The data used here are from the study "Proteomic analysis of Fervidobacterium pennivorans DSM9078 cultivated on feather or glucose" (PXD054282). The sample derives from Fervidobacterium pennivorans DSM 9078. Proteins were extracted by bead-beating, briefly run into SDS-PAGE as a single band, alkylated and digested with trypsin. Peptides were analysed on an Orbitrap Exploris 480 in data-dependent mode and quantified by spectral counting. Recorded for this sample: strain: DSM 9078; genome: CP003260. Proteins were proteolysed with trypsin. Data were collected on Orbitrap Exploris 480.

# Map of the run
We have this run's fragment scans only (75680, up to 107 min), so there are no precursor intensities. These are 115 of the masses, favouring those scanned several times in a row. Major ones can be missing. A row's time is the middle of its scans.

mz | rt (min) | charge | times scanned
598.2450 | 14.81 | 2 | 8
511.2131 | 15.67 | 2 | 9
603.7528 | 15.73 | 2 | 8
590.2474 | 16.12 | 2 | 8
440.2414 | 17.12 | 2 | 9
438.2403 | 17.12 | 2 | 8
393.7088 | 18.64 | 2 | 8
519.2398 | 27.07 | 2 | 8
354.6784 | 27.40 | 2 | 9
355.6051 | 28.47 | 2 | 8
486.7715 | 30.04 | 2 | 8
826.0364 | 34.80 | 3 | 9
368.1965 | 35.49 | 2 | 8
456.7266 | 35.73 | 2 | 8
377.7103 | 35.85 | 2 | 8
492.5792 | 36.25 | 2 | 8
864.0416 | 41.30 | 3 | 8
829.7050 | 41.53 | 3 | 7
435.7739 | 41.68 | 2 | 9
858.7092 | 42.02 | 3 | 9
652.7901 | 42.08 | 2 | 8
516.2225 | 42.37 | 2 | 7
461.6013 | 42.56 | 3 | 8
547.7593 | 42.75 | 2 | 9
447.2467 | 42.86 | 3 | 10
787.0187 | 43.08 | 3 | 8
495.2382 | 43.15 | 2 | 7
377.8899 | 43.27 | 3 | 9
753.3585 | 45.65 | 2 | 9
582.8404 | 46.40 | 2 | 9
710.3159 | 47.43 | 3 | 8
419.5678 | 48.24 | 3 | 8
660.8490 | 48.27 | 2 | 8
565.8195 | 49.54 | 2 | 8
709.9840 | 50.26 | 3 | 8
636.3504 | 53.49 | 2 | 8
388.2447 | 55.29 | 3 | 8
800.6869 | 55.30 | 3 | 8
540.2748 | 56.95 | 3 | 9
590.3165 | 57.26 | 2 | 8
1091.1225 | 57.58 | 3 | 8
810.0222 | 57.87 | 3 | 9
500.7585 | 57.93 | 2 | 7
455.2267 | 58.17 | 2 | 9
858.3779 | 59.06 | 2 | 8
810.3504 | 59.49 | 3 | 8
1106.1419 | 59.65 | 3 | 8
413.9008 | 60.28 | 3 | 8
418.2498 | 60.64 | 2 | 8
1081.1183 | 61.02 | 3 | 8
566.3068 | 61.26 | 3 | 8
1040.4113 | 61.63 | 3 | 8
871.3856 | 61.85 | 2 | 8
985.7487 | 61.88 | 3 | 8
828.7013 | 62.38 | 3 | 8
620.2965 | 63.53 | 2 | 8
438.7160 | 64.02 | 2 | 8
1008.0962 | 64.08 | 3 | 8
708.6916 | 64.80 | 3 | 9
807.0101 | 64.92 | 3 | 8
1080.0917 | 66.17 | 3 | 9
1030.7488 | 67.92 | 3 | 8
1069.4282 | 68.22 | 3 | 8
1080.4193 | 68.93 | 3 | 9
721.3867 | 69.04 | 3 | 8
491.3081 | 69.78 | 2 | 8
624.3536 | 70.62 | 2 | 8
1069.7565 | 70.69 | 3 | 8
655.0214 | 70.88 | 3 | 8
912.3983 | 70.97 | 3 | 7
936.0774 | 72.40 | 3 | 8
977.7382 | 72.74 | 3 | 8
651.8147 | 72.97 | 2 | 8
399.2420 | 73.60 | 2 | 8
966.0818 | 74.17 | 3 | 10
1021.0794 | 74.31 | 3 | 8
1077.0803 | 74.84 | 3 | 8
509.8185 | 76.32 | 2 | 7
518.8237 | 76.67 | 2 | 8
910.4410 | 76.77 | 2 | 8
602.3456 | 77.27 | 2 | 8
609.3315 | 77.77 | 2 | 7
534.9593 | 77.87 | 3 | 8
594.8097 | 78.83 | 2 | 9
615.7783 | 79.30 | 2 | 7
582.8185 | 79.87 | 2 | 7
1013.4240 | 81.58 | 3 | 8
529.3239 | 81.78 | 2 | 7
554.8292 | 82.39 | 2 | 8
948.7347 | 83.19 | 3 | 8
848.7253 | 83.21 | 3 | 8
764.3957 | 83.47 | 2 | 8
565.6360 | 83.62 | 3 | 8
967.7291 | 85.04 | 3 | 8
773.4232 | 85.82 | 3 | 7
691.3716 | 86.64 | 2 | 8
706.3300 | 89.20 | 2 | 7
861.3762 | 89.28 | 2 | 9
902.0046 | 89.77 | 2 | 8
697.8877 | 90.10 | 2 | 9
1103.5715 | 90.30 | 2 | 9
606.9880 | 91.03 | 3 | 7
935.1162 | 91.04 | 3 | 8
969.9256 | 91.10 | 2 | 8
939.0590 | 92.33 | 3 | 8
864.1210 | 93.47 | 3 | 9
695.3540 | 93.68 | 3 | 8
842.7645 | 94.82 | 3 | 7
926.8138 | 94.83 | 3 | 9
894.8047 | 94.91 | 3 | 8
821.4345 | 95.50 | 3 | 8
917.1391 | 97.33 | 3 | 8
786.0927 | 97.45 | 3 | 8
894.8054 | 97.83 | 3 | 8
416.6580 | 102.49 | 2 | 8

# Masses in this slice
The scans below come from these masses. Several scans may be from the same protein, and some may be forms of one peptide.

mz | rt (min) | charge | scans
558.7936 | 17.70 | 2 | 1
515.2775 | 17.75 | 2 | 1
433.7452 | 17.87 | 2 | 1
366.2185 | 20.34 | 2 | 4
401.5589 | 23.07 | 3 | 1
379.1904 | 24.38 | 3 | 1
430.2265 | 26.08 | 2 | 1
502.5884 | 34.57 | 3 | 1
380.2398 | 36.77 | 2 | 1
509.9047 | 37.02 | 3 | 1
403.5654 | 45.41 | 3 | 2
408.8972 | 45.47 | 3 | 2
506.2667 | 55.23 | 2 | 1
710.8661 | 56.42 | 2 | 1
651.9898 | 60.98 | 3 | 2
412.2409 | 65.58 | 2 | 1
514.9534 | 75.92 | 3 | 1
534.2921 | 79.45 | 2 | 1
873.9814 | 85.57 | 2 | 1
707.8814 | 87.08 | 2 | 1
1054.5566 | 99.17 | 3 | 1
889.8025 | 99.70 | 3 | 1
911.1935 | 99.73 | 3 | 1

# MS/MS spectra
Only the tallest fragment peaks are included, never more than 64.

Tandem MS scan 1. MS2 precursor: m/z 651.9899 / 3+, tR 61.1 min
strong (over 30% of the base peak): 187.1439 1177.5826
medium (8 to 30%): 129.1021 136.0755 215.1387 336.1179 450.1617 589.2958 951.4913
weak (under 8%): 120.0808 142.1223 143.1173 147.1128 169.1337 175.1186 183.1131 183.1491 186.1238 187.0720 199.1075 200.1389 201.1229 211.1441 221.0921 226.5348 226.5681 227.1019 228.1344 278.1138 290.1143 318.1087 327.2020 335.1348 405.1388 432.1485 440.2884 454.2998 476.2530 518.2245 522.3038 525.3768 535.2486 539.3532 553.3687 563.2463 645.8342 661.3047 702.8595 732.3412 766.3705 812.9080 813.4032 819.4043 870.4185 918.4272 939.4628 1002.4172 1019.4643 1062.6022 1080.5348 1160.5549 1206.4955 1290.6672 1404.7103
Best match: TIDGYNIPEGKDEFTVR
Estimated confidence: 99%
From: Probable glycine dehydrogenase (decarboxylating) subunit 1 (gcvPA, H9UCE7)
Matched peaks: 120.0808 (F immonium), 136.0755 (Y immonium), 175.1186 (y1), 183.1131 (TV-H2O internal), 183.1491 (IP-CO internal), 186.1238 (GK internal), 187.0720 (EG internal), 187.1439 (a2), 199.1075 (PE-CO internal), 200.1389 (NI-CO internal), 201.1229 (TV internal), 211.1441 (IP internal), 215.1387 (b2), 221.0921 (GY internal), 227.1019 (PE internal), 228.1344 (NI internal), 278.1138 (YN internal), 335.1348 (GYN internal), 336.1179 (DGY internal), 450.1617 (DGYN internal), 476.2530 (y8^2), 522.3038 (y4), 589.2958 (y10^2), 645.8342 (y11^2), 702.8595 (y12^2), 766.3705 (y6), 812.9080 (y14^2), 813.4032 (y14^2 iso1), 870.4185 (y15^2), 951.4913 (y8), 1080.5348 (y9), 1160.5549 (y10-NH3), 1177.5826 (y10), 1290.6672 (y11), 1404.7103 (y12)

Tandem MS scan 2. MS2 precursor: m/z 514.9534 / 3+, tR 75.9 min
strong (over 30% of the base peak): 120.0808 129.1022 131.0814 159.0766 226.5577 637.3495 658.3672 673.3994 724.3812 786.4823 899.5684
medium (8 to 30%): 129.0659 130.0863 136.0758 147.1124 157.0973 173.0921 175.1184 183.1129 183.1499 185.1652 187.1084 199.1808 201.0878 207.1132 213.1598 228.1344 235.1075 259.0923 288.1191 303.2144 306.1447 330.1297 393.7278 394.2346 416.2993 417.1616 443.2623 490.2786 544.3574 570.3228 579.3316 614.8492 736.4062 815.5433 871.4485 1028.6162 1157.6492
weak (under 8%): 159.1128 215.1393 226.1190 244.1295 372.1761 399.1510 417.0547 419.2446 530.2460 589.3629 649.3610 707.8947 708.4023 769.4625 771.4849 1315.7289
Best match: AGVSAEEILEQLRK
Estimated confidence: 99%
From: Vitamin B12-dependent ribonucleotide reductase (Ferpe_0850, H9UBS3)
Matched peaks: 129.0659 (b2), 129.1022 (y1-H2O), 130.0863 (y1-NH3), 147.1124 (y1), 226.1190 (GVS-H2O internal), 228.1344 (b3), 244.1295 (GVS internal), 288.1191 (SAE internal), 303.2144 (y2), 330.1297 (AEE internal), 372.1761 (EEI internal), 416.2993 (y3), 417.1616 (SAEE internal), 544.3574 (y4), 570.3228 (y9-H2O^2), 579.3316 (y9^2), 614.8492 (y10^2), 649.3610 (y11-H2O^2), 658.3672 (y11^2), 673.3994 (y5), 707.8947 (y12^2), 708.4023 (y12^2 iso1), 736.4062 (y13^2), 769.4625 (y6-NH3), 786.4823 (y6), 899.5684 (y7), 1028.6162 (y8), 1157.6492 (y9), 1315.7289 (y11)

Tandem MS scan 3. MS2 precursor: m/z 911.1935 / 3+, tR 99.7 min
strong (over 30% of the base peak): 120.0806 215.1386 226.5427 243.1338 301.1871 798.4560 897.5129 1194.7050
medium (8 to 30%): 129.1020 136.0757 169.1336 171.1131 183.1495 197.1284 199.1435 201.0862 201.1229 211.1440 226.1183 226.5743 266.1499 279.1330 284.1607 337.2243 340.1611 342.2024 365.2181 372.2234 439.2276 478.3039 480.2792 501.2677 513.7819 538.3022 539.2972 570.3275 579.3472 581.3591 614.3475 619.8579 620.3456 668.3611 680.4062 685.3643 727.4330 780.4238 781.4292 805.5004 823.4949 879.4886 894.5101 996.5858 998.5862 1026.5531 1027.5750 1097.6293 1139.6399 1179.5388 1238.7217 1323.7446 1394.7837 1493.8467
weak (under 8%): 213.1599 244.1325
Best match: EIVPQNVVFIVVAEPVSLALLEAPGK
Estimated confidence: 50%
Other possibilities: ELVPQNVVFIVVAEPVSLALLEAPGK, probability 50%
From: Probable glycine dehydrogenase (decarboxylating) subunit 1 (gcvPA, H9UCE7)
Matched peaks (top candidate): 120.0806 (F immonium), 129.1020 (y1-H2O), 215.1386 (a2), 226.1183 (APG internal), 243.1338 (b2), 284.1607 (y3-NH3), 301.1871 (y3), 340.1611 (PQN internal), 342.2024 (b3), 372.2234 (y4), 439.2276 (VPQN internal), 501.2677 (y5), 614.3475 (y6), 685.3643 (PQNVVF internal), 727.4330 (y7), 780.4238 (b7), 879.4886 (b8), 998.5862 (y10), 1026.5531 (b9), 1139.6399 (b10), 1194.7050 (y12), 1238.7217 (b11), 1323.7446 (y13), 1394.7837 (y14), 1493.8467 (y15)

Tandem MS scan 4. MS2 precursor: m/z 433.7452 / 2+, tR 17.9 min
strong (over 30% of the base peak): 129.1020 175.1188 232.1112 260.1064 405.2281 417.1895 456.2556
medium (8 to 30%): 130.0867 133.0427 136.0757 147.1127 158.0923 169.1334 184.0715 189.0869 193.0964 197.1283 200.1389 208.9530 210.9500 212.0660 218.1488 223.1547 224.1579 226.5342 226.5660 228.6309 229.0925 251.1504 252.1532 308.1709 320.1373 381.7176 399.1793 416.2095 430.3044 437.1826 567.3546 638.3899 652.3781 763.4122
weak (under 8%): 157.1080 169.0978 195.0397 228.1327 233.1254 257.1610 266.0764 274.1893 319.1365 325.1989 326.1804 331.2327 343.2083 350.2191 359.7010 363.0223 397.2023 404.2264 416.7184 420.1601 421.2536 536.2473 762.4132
Best match: NNAHVLAK
Estimated confidence: 90%
From: Probable glycine dehydrogenase (decarboxylating) subunit 1 (gcvPA, H9UCE7)
Matched peaks: 129.1020 (y1-H2O), 130.0867 (y1-NH3), 147.1127 (y1), 200.1389 (y2-H2O), 212.0660 (b2-NH3), 218.1488 (y2), 229.0925 (b2), 331.2327 (y3), 420.1601 (b4-NH3), 430.3044 (y4), 437.1826 (b4), 536.2473 (b5), 567.3546 (y5), 638.3899 (y6)

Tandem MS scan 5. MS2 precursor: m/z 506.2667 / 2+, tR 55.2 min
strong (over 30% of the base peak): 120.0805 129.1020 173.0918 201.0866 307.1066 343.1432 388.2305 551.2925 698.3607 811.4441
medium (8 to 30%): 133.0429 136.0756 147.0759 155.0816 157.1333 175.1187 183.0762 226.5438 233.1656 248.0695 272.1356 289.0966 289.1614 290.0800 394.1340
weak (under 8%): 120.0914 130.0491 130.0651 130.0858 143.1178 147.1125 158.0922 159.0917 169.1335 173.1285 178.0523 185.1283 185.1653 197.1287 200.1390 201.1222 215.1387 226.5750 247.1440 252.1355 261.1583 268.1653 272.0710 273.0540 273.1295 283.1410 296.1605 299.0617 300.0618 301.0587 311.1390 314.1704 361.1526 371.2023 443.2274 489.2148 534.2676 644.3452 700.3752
Best match: EALFYVNR
Estimated confidence: 99%
From: Vitamin B12-dependent ribonucleotide reductase (Ferpe_0850, H9UBS3)
Matched peaks: 120.0805 (F immonium), 136.0756 (Y immonium), 157.1333 (AL-CO internal), 158.0922 (y1-NH3), 173.0918 (a2), 175.1187 (y1), 183.0762 (b2-H2O), 185.1283 (AL internal), 201.0866 (b2), 233.1656 (LF-CO internal), 261.1583 (LF internal), 272.1356 (y2-NH3), 283.1410 (FY-CO internal), 289.1614 (y2), 296.1605 (b3-H2O), 311.1390 (FY internal), 314.1704 (b3), 371.2023 (y3-NH3), 388.2305 (y3), 443.2274 (b4-H2O), 534.2676 (y4-NH3), 551.2925 (y4), 698.3607 (y5), 811.4441 (y6)

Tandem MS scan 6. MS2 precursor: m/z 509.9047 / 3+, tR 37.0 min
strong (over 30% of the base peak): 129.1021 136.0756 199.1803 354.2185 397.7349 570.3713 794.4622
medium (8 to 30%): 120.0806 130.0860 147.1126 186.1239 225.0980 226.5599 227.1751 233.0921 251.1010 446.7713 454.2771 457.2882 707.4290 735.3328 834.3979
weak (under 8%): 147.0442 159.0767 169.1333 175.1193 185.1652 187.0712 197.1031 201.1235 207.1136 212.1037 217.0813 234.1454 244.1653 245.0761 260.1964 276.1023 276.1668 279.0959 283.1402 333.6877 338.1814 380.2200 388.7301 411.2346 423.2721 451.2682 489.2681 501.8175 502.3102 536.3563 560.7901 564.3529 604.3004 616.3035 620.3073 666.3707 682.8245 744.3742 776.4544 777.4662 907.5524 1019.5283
Best match: YDETGKVDMDNLK
Estimated confidence: 99%
From: Probable glycine dehydrogenase (decarboxylating) subunit 1 (gcvPA, H9UCE7)
Matched peaks: 129.1021 (y1-H2O), 130.0860 (y1-NH3), 136.0756 (Y immonium), 147.1126 (y1), 251.1010 (a2), 260.1964 (y2), 279.0959 (b2), 489.2681 (y4), 560.7901 (y10^2), 616.3035 (y11-H2O^2), 620.3073 (y5), 682.8245 (y12^2), 735.3328 (y6), 834.3979 (y7), 1019.5283 (y9)

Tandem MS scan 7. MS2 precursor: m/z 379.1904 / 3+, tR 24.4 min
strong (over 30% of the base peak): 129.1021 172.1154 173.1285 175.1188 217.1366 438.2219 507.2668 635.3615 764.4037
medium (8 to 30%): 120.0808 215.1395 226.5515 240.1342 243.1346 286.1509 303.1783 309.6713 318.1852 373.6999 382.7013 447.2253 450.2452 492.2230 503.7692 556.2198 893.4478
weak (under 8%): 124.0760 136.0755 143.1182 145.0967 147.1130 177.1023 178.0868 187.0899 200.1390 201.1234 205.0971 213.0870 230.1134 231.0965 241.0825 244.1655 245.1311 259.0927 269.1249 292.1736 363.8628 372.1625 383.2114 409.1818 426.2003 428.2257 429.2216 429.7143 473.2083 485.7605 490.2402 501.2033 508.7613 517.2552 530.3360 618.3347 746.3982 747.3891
Best match: no peptide assigned

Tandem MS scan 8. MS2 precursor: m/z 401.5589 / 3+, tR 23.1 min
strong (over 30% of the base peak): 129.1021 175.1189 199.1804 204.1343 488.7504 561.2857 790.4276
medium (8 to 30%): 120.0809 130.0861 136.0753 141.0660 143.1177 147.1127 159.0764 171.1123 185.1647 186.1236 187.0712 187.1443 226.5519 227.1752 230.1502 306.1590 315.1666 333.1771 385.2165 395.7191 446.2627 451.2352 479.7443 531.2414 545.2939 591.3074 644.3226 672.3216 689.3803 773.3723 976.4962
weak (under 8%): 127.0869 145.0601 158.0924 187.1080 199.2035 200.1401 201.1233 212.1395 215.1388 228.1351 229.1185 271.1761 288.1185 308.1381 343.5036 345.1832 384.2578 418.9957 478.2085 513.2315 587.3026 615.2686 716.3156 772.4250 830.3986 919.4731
Best match: IIGETKDIEGK
Estimated confidence: 50%
Other possibilities: LIGETKDIEGK, probability 50%
From: Probable glycine dehydrogenase (decarboxylating) subunit 1 (gcvPA, H9UCE7)
Matched peaks (top candidate): 129.1021 (y1-H2O), 130.0861 (y1-NH3), 143.1177 (IG-CO internal), 147.1127 (y1), 159.0764 (GE-CO internal), 171.1123 (IG internal), 186.1236 (y2-H2O), 187.0712 (GE internal), 187.1080 (y2-NH3), 199.1804 (a2), 201.1233 (DI-CO internal), 204.1343 (y2), 212.1395 (TK-H2O internal), 227.1752 (b2), 229.1185 (DI internal), 230.1502 (TK internal), 288.1185 (GET internal), 315.1666 (y3-H2O), 333.1771 (y3), 395.7191 (y7^2), 446.2627 (y4), 451.2352 (y8-H2O^2), 479.7443 (y9-H2O^2), 488.7504 (y9^2), 545.2939 (y10^2), 561.2857 (y5), 689.3803 (y6), 772.4250 (y7-H2O), 790.4276 (y7), 919.4731 (y8), 976.4962 (y9)

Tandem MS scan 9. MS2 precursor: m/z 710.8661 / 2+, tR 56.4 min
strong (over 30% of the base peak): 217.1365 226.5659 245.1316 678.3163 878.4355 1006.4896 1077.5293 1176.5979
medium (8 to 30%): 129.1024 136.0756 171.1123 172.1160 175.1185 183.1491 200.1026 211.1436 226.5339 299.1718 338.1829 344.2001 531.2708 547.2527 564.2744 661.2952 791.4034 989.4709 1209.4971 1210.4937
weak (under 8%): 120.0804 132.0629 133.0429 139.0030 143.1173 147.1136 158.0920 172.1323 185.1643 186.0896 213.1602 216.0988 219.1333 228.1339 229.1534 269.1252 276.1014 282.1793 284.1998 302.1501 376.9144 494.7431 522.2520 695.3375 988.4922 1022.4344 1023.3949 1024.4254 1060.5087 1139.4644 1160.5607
Best match: MLVAQSINPEYR
Estimated confidence: 99%
From: Probable glycine dehydrogenase (decarboxylating) subunit 1 (gcvPA, H9UCE7)
Matched peaks: 136.0756 (Y immonium), 143.1173 (VA-CO internal), 158.0920 (y1-NH3), 171.1123 (VA internal), 175.1185 (y1), 185.1643 (LV-CO internal), 200.1026 (AQ internal), 213.1602 (LV internal), 216.0988 (QS internal), 217.1365 (a2), 228.1339 (IN internal), 245.1316 (b2), 299.1718 (VAQ internal), 338.1829 (y2), 344.2001 (b3), 494.7431 (y8-H2O^2), 547.2527 (y4-NH3), 564.2744 (y4), 661.2952 (y5-NH3), 678.3163 (y5), 791.4034 (y6), 878.4355 (y7), 988.4922 (y8-H2O), 989.4709 (y8-NH3), 1006.4896 (y8), 1060.5087 (y9-NH3), 1077.5293 (y9), 1176.5979 (y10)

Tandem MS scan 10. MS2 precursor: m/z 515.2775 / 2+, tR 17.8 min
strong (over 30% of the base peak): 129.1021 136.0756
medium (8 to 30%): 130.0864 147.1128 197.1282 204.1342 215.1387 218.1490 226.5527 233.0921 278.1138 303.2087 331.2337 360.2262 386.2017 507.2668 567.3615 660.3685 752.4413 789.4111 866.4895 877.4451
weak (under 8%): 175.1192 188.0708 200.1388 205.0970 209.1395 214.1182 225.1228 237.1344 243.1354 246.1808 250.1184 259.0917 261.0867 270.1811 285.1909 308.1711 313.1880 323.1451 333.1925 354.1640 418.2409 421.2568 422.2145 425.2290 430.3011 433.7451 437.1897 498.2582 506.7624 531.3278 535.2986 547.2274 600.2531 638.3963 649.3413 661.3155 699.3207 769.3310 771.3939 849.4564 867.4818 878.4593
Compared with scan 4, this peptide measures about 163.06 Da heavier. The peaks in common include that scan's y1, y2, y3, y4, y5 and y6. Shifted by that mass: scan 4's b4 to 600.2531 (b5 here), b5 to 699.3207 (b6 here).
Best match: YNNAHVLAK
Estimated confidence: 99%
From: Probable glycine dehydrogenase (decarboxylating) subunit 1 (gcvPA, H9UCE7)
Matched peaks: 129.1021 (y1-H2O), 130.0864 (y1-NH3), 136.0756 (Y immonium), 147.1128 (y1), 200.1388 (y2-H2O), 209.1395 (HV-CO internal), 218.1490 (y2), 237.1344 (HV internal), 250.1184 (a2), 261.0867 (b2-NH3), 278.1138 (b2), 308.1711 (AHV internal), 323.1451 (NAH internal), 331.2337 (y3), 421.2568 (AHVL internal), 422.2145 (NAHV internal), 425.2290 (y8-NH3^2), 430.3011 (y4), 433.7451 (y8^2), 437.1897 (NNAH internal), 506.7624 (precursor-NH3^2), 567.3615 (y5), 600.2531 (b5), 638.3963 (y6), 699.3207 (b6), 752.4413 (y7), 849.4564 (y8-NH3), 866.4895 (y8)

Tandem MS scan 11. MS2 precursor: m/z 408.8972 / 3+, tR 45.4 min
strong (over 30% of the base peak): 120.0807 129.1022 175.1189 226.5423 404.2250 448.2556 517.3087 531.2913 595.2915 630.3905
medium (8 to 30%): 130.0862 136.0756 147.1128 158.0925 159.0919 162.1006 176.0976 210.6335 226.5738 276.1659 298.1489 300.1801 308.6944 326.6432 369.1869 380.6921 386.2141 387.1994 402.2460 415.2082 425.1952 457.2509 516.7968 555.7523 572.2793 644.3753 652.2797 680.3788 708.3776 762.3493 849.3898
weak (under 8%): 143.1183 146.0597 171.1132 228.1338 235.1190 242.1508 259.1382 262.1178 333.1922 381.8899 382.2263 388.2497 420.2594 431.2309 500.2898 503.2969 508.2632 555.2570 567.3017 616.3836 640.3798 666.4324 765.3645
Best match: KGYVM[+15.9949]ILQTR
Estimated confidence: 99%
From: Probable glycine dehydrogenase (decarboxylating) subunit 1 (gcvPA, H9UCE7)
Matched peaks: 136.0756 (Y immonium), 158.0925 (y1-NH3), 175.1189 (y1), 242.1508 (LQ internal), 259.1382 (y2-NH3), 276.1659 (y2), 298.1489 (b5^2), 386.2141 (y3-H2O), 387.1994 (y3-NH3), 404.2250 (y3), 420.2594 (a4), 431.2309 (b4-NH3), 448.2556 (b4), 517.3087 (y4), 531.2913 (b5-CH4SO), 595.2915 (b5), 630.3905 (y5), 644.3753 (b6-CH4SO), 680.3788 (a6), 708.3776 (b6)

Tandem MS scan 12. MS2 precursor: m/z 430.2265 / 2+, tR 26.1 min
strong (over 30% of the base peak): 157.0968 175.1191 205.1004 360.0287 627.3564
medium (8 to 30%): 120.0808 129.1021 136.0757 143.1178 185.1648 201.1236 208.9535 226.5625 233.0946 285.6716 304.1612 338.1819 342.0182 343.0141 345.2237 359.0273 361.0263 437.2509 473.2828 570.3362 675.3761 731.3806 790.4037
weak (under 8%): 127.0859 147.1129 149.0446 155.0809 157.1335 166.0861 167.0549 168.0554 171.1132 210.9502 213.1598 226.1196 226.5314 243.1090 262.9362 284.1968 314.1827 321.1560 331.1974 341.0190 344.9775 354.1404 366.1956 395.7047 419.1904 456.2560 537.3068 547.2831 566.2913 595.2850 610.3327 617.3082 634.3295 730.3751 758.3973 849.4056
Best match: TMGPQGLR
Estimated confidence: 99%
From: Probable glycine dehydrogenase (decarboxylating) subunit 1 (gcvPA, H9UCE7)
Matched peaks: 175.1191 (y1), 205.1004 (a2), 233.0946 (b2), 285.6716 (y5^2), 314.1827 (y6^2), 345.2237 (y3), 456.2560 (y4-NH3), 473.2828 (y4), 570.3362 (y5), 610.3327 (y6-NH3), 627.3564 (y6), 758.3973 (y7)

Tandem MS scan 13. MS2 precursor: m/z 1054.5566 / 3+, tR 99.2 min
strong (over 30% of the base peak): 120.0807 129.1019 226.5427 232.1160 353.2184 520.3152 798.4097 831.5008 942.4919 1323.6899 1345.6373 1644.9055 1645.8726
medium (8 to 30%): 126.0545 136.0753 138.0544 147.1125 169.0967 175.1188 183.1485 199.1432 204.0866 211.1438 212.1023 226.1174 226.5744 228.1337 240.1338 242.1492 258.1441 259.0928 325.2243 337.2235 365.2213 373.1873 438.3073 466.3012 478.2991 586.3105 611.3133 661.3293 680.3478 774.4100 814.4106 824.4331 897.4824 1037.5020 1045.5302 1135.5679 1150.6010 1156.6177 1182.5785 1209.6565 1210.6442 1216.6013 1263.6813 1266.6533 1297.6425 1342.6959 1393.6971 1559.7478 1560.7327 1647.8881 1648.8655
Best match: FGADIVVGEGQALGVTPNLGGPGIGFFTTLEK
Estimated confidence: 60%
From: Probable glycine dehydrogenase (decarboxylating) subunit 1 (gcvPA, H9UCE7), if the peptide is right
Matched peaks: 120.0807 (F immonium), 129.1019 (y1-H2O), 147.1125 (y1), 258.1441 (y2-H2O), 824.4331 (y16^2), 942.4919 (y8), 1209.6565 (y11), 1266.6533 (y12), 1297.6425 (b14-NH3), 1323.6899 (y13), 1647.8881 (y16)

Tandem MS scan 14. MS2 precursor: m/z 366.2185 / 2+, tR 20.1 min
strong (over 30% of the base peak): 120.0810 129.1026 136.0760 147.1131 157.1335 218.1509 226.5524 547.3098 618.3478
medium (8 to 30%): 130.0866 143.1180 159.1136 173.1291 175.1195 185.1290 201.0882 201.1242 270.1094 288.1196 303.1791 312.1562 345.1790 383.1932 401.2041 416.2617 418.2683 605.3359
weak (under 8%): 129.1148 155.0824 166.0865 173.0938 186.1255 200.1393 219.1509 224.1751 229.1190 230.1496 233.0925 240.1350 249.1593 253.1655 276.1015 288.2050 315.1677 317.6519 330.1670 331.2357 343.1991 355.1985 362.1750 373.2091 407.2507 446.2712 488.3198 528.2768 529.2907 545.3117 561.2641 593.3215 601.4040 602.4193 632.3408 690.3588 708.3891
Best match: IAESLAK
Estimated confidence: 99%
From: Probable glycine dehydrogenase (decarboxylating) subunit 1 (gcvPA, H9UCE7)
Matched peaks: 129.1026 (y1-H2O), 130.0866 (y1-NH3), 147.1131 (y1), 157.1335 (a2), 185.1290 (b2), 200.1393 (y2-H2O), 201.1242 (y2-NH3), 218.1509 (y2), 270.1094 (AES-H2O internal), 288.1196 (AES internal), 312.1562 (ESL-H2O internal), 330.1670 (ESL internal), 331.2357 (y3), 373.2091 (a4), 383.1932 (b4-H2O), 401.2041 (b4), 418.2683 (y4), 547.3098 (y5), 618.3478 (y6)

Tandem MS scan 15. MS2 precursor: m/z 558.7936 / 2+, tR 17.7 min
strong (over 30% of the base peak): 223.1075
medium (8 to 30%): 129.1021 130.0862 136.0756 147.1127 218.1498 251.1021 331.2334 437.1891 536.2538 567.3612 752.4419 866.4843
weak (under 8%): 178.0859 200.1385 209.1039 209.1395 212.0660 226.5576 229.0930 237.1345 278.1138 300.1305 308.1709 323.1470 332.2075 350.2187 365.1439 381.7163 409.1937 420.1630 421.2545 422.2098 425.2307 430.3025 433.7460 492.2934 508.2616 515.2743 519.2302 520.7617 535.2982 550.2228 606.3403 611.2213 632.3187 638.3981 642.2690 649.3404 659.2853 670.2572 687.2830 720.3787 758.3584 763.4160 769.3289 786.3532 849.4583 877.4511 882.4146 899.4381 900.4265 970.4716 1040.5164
Compared with scan 10, the neutral mass is about 87.03 Da heavier. Recurring here: that scan's y2, y3, y4, y5, y6, y7, y8 and y8^2. Moved by the same mass: scan 10's b2 to 365.1439 (b3 here), b5 to 687.2830 (b6 here), b6 to 786.3532 (b7 here).
Best match: SYNNAHVLAK
Estimated confidence: 99%
From: Probable glycine dehydrogenase (decarboxylating) subunit 1 (gcvPA, H9UCE7)
Matched peaks: 129.1021 (y1-H2O), 130.0862 (y1-NH3), 136.0756 (Y immonium), 147.1127 (y1), 200.1385 (y2-H2O), 209.1039 (AH internal), 209.1395 (HV-CO internal), 218.1498 (y2), 223.1075 (a2), 229.0930 (NN internal), 237.1345 (HV internal), 251.1021 (b2), 278.1138 (YN internal), 300.1305 (NNA internal), 308.1709 (AHV internal), 323.1470 (NAH internal), 331.2334 (y3), 350.2187 (HVL internal), 365.1439 (b3), 421.2545 (AHVL internal), 425.2307 (y8-NH3^2), 430.3025 (y4), 433.7460 (y8^2), 437.1891 (NNAH internal), 515.2743 (y9^2), 550.2228 (b5), 567.3612 (y5), 638.3981 (y6), 659.2853 (a6), 670.2572 (b6-NH3), 687.2830 (b6), 752.4419 (y7), 758.3584 (a7), 769.3289 (b7-NH3), 786.3532 (b7), 849.4583 (y8-NH3), 866.4843 (y8), 882.4146 (b8-NH3), 899.4381 (b8), 970.4716 (b9)

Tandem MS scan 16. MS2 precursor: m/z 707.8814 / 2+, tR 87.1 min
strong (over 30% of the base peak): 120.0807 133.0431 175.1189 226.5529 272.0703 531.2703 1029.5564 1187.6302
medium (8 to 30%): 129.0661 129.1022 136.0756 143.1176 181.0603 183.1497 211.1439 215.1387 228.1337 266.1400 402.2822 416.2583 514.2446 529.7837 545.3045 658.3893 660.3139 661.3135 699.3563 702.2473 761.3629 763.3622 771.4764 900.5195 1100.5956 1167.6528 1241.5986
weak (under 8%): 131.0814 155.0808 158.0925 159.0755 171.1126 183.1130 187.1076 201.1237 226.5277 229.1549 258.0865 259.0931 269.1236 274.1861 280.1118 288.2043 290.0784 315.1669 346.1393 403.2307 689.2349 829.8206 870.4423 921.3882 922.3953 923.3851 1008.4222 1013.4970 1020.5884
Compared with scan 2, the neutral mass is about 128.09 Da lighter. Recurring here: that scan's b2 and b3. Shifted by that mass: scan 2's y2 to 175.1189 (y1 here), y3 to 288.2043 (y2 here), y4 to 416.2583 (y3 here), y5 to 545.3045 (y4 here), y6 to 658.3893 (y5 here).
Best match: AGVSAEEILEQLR
Estimated confidence: 99%
From: Vitamin B12-dependent ribonucleotide reductase (Ferpe_0850, H9UBS3)
Matched peaks: 129.0661 (b2), 158.0925 (y1-NH3), 175.1189 (y1), 228.1337 (b3), 288.2043 (y2), 315.1669 (b4), 416.2583 (y3), 545.3045 (y4), 658.3893 (y5), 771.4764 (y6), 900.5195 (y7), 1029.5564 (y8), 1100.5956 (y9), 1187.6302 (y10)

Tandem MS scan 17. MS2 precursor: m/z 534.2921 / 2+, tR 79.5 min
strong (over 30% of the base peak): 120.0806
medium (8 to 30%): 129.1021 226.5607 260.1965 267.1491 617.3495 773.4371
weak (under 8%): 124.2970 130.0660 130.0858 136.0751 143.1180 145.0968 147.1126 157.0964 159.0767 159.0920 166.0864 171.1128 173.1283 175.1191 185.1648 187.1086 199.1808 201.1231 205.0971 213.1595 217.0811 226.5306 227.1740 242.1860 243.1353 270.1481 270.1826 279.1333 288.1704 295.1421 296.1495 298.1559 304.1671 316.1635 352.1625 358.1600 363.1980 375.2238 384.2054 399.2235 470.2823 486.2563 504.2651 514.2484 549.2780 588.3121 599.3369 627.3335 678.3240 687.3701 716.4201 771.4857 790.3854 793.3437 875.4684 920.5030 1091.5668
Best match: FFGVIEDLK
Estimated confidence: 99%
From: Probable glycine dehydrogenase (decarboxylating) subunit 1 (gcvPA, H9UCE7)
Matched peaks: 120.0806 (F immonium), 129.1021 (y1-H2O), 130.0858 (y1-NH3), 147.1126 (y1), 157.0964 (GV internal), 185.1648 (VI-CO internal), 205.0971 (FG internal), 213.1595 (VI internal), 242.1860 (y2-H2O), 243.1353 (IE internal), 260.1965 (y2), 267.1491 (a2), 270.1826 (GVI internal), 295.1421 (b2), 304.1671 (FGV internal), 352.1625 (b3), 358.1600 (IED internal), 375.2238 (y3), 399.2235 (GVIE internal), 486.2563 (y4-H2O), 504.2651 (y4), 599.3369 (y5-H2O), 617.3495 (y5), 716.4201 (y6), 773.4371 (y7), 790.3854 (b7-H2O), 920.5030 (y8)

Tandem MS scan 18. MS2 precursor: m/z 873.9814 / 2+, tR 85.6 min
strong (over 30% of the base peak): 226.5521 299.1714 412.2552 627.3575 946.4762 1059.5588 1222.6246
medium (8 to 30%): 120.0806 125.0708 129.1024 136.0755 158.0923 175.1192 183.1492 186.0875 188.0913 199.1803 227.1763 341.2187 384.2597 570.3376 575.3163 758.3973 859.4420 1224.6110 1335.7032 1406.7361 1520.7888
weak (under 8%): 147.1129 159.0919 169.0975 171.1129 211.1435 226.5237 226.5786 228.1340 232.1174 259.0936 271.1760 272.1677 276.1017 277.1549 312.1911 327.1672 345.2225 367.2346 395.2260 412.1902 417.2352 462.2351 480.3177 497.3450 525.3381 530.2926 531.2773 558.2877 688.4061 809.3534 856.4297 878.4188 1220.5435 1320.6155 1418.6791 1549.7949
Against scan 12, the neutral mass is about 887.51 Da heavier. The peaks in common include scan 12's y1, y3, y5, y6 and y7.
Best match: LINAIYLSTMGPQGLR
Estimated confidence: 99%
From: Probable glycine dehydrogenase (decarboxylating) subunit 1 (gcvPA, H9UCE7)
Matched peaks: 136.0755 (Y immonium), 158.0923 (y1-NH3), 171.1129 (GL internal), 175.1192 (y1), 186.0875 (NA internal), 199.1803 (a2), 227.1763 (b2), 228.1340 (IN internal), 271.1760 (y2-NH3), 277.1549 (IY internal), 299.1714 (INA internal), 341.2187 (b3), 345.2225 (y3), 384.2597 (a4), 395.2260 (b4-NH3), 412.2552 (b4), 462.2351 (NAIY internal), 497.3450 (a5), 525.3381 (b5), 530.2926 (y10^2), 570.3376 (y5), 627.3575 (y6), 688.4061 (b6), 758.3973 (y7), 859.4420 (y8), 946.4762 (y9), 1059.5588 (y10), 1222.6246 (y11), 1335.7032 (y12), 1406.7361 (y13), 1520.7888 (y14)

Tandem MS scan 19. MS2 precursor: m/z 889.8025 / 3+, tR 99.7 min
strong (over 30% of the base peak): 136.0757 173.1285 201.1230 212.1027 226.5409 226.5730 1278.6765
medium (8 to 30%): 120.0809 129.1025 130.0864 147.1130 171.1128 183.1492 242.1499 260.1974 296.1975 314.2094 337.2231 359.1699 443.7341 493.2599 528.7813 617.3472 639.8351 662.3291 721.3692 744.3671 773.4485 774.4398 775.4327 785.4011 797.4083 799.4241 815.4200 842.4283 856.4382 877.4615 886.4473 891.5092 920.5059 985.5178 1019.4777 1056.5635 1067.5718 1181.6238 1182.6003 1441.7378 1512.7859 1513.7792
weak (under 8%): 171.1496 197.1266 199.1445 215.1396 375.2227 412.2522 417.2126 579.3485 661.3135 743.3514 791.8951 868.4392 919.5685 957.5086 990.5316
Compared with scan 17, this peptide measures about 1599.82 Da heavier. Shared peaks include that scan's y1, y2, y3, y5, y7 and y8.
Best match: SLLSEDVAAVAVAYPNFFGVIEDLK
Estimated confidence: 99%
From: Probable glycine dehydrogenase (decarboxylating) subunit 1 (gcvPA, H9UCE7)
Matched peaks: 120.0809 (F immonium), 129.1025 (y1-H2O), 130.0864 (y1-NH3), 136.0757 (Y immonium), 147.1130 (y1), 171.1128 (VA internal), 173.1285 (a2), 201.1230 (b2), 212.1027 (PN internal), 242.1499 (VAA internal), 260.1974 (y2), 296.1975 (b3-H2O), 314.2094 (b3), 359.1699 (PNF internal), 375.2227 (y3), 617.3472 (y5), 639.8351 (y11^2), 662.3291 (PNFFGV internal), 721.3692 (y12^2), 744.3671 (b7), 773.4485 (y7), 785.4011 (y22^3), 797.4083 (b8-H2O), 815.4200 (b8), 868.4392 (b9-H2O), 886.4473 (b9), 920.5059 (y8), 985.5178 (b10), 1056.5635 (b11), 1067.5718 (y9), 1181.6238 (y10), 1278.6765 (y11), 1441.7378 (y12), 1512.7859 (y13), 1513.7792 (y13 iso1)

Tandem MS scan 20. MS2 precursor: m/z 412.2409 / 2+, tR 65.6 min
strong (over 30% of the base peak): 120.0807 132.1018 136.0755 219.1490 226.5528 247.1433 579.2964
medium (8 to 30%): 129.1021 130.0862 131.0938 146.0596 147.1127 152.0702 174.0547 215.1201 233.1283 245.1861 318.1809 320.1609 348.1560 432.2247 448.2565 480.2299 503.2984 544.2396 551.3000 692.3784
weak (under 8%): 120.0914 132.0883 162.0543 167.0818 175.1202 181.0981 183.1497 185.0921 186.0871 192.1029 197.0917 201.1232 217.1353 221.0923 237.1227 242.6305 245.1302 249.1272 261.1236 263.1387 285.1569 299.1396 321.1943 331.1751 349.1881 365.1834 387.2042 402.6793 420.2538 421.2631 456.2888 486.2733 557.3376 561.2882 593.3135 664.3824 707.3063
Best match: KGYVMIL
Estimated confidence: 85%
From: Probable glycine dehydrogenase (decarboxylating) subunit 1 (gcvPA, H9UCE7)
Matched peaks: 132.1018 (y1), 136.0755 (Y immonium), 245.1861 (y2), 320.1609 (GYV internal), 321.1943 (a3), 331.1751 (b3-H2O), 349.1881 (b3), 448.2565 (b4), 551.3000 (a5), 561.2882 (b5-H2O), 579.2964 (b5), 664.3824 (a6), 692.3784 (b6)

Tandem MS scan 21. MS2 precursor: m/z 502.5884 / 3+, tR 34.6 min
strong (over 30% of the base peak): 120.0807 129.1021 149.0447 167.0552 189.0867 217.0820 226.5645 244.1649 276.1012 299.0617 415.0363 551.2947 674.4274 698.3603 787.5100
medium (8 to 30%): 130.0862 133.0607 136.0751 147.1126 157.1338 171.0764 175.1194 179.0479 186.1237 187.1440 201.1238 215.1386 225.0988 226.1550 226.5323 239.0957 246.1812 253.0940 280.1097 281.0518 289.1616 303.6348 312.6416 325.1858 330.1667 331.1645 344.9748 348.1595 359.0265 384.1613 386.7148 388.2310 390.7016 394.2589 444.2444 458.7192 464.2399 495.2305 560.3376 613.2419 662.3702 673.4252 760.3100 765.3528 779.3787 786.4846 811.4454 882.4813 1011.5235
Compared with scan 5, this peptide measures about 494.22 Da heavier. Recurring here: that scan's y1, y2, y3, y4, y5 and y6.
Best match: HDGGKEALFYVNR
Estimated confidence: 99%
From: Vitamin B12-dependent ribonucleotide reductase (Ferpe_0850, H9UBS3)
Matched peaks: 120.0807 (F immonium), 136.0751 (Y immonium), 175.1194 (y1), 225.0988 (a2), 253.0940 (b2), 289.1616 (y2), 303.6348 (b6-H2O^2), 312.6416 (b6^2), 348.1595 (b7^2), 388.2310 (y3), 495.2305 (b5), 551.2947 (y4), 698.3603 (y5), 811.4454 (y6), 882.4813 (y7), 1011.5235 (y8)

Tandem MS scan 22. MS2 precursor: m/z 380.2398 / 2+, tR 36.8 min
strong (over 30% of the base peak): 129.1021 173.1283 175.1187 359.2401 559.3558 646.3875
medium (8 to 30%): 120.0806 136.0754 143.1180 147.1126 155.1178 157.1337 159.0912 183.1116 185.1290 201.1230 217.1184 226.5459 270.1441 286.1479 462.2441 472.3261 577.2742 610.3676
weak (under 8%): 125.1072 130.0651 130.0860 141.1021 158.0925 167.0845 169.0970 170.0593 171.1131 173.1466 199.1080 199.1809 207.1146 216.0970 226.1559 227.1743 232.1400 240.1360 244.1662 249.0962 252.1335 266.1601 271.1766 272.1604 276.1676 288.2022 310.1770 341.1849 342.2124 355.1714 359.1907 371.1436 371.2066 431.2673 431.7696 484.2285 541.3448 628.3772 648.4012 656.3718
Best match: LSSIALR
Estimated confidence: 99%
From: Vitamin B12-dependent ribonucleotide reductase (Ferpe_0850, H9UBS3)
Matched peaks: 157.1337 (IA-CO internal), 158.0925 (y1-NH3), 173.1283 (a2), 175.1187 (y1), 183.1116 (b2-H2O), 185.1290 (IA internal), 201.1230 (b2), 270.1441 (b3-H2O), 271.1766 (y2-NH3), 272.1604 (SIA internal), 288.2022 (y2), 342.2124 (y3-NH3), 359.1907 (SSIA internal), 359.2401 (y3), 472.3261 (y4), 541.3448 (y5-H2O), 559.3558 (y5), 628.3772 (y6-H2O), 646.3875 (y6)

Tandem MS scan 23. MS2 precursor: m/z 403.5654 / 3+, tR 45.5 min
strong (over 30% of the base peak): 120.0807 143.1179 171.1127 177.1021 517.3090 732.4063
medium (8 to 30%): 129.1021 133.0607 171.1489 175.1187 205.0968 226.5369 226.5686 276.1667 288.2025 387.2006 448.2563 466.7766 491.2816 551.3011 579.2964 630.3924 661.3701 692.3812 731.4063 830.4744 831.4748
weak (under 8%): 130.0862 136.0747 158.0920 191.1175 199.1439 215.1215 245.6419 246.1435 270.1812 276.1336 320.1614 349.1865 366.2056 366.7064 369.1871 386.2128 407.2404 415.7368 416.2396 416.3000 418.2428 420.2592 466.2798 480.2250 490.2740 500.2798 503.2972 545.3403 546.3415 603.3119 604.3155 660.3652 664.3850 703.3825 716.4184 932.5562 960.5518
Relative to scan 11, the neutral mass is about 16.00 Da lighter. Recurring here: that scan's b4, y1, y2, y4 and y5. Shifted by that mass: that scan's b5 to 579.2964, b6 to 692.3812.
Best match: KGYVMILQTR
Estimated confidence: 99%
From: Probable glycine dehydrogenase (decarboxylating) subunit 1 (gcvPA, H9UCE7)
Matched peaks: 136.0747 (Y immonium), 158.0920 (y1-NH3), 175.1187 (y1), 276.1667 (y2), 320.1614 (GYV internal), 349.1865 (b3), 386.2128 (y3-H2O), 387.2006 (y3-NH3), 420.2592 (a4), 448.2563 (b4), 500.2798 (y4-NH3), 517.3090 (y4), 551.3011 (a5), 579.2964 (b5), 630.3924 (y5), 664.3850 (a6), 692.3812 (b6)

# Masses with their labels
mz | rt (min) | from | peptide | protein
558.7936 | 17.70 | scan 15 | SYNNAHVLAK | gcvPA
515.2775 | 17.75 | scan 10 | YNNAHVLAK | gcvPA
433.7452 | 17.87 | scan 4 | NNAHVLAK | gcvPA
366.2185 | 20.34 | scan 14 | IAESLAK | gcvPA
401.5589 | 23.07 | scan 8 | IIGETKDIEGK (I or L uncertain) | gcvPA
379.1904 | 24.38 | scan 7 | unknown | -
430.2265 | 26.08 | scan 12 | TMGPQGLR | gcvPA
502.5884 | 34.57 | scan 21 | HDGGKEALFYVNR | Vitamin B12-dependent ribonucleotide reductase (H9UBS3)
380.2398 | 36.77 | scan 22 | LSSIALR | Vitamin B12-dependent ribonucleotide reductase (H9UBS3)
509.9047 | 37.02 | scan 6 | YDETGKVDMDNLK | gcvPA
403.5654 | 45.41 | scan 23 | KGYVMILQTR | gcvPA
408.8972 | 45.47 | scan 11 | KGYVM[+15.9949]ILQTR | gcvPA
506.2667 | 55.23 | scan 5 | EALFYVNR | Vitamin B12-dependent ribonucleotide reductase (H9UBS3)
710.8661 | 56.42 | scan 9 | MLVAQSINPEYR | gcvPA
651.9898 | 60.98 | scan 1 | TIDGYNIPEGKDEFTVR | gcvPA
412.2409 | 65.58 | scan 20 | KGYVMIL | gcvPA
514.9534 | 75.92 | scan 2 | AGVSAEEILEQLRK | Vitamin B12-dependent ribonucleotide reductase (H9UBS3)
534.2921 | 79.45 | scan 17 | FFGVIEDLK | gcvPA
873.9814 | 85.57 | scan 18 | LINAIYLSTMGPQGLR | gcvPA
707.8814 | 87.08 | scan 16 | AGVSAEEILEQLR | Vitamin B12-dependent ribonucleotide reductase (H9UBS3)
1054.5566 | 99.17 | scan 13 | FGADIVVGEGQALGVTPNLGGPGIGFFTTLEK (uncertain) | gcvPA, if the peptide is right
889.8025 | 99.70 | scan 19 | SLLSEDVAAVAVAYPNFFGVIEDLK | gcvPA
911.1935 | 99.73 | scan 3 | EIVPQNVVFIVVAEPVSLALLEAPGK (I or L uncertain) | gcvPA

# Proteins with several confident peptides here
- Scans 1, 3, 4, 6, 8, 9, 10, 11, 12, 14, 15, 17, 18, 19, 20 and 23: 15 peptides of Probable glycine dehydrogenase (decarboxylating) subunit 1 (gcvPA, H9UCE7). These scans cover residues 37-53, 55-61, 157-168, 187-224, 228-253, 294-314, 336-351 and 357-366 of its 444 residues. Scan 13 may belong here too.
- Scans 2, 5, 16, 21 and 22: 5 peptides of Vitamin B12-dependent ribonucleotide reductase (Ferpe_0850, H9UBS3). These scans cover residues 528-540 and 725-745 of its 844 residues.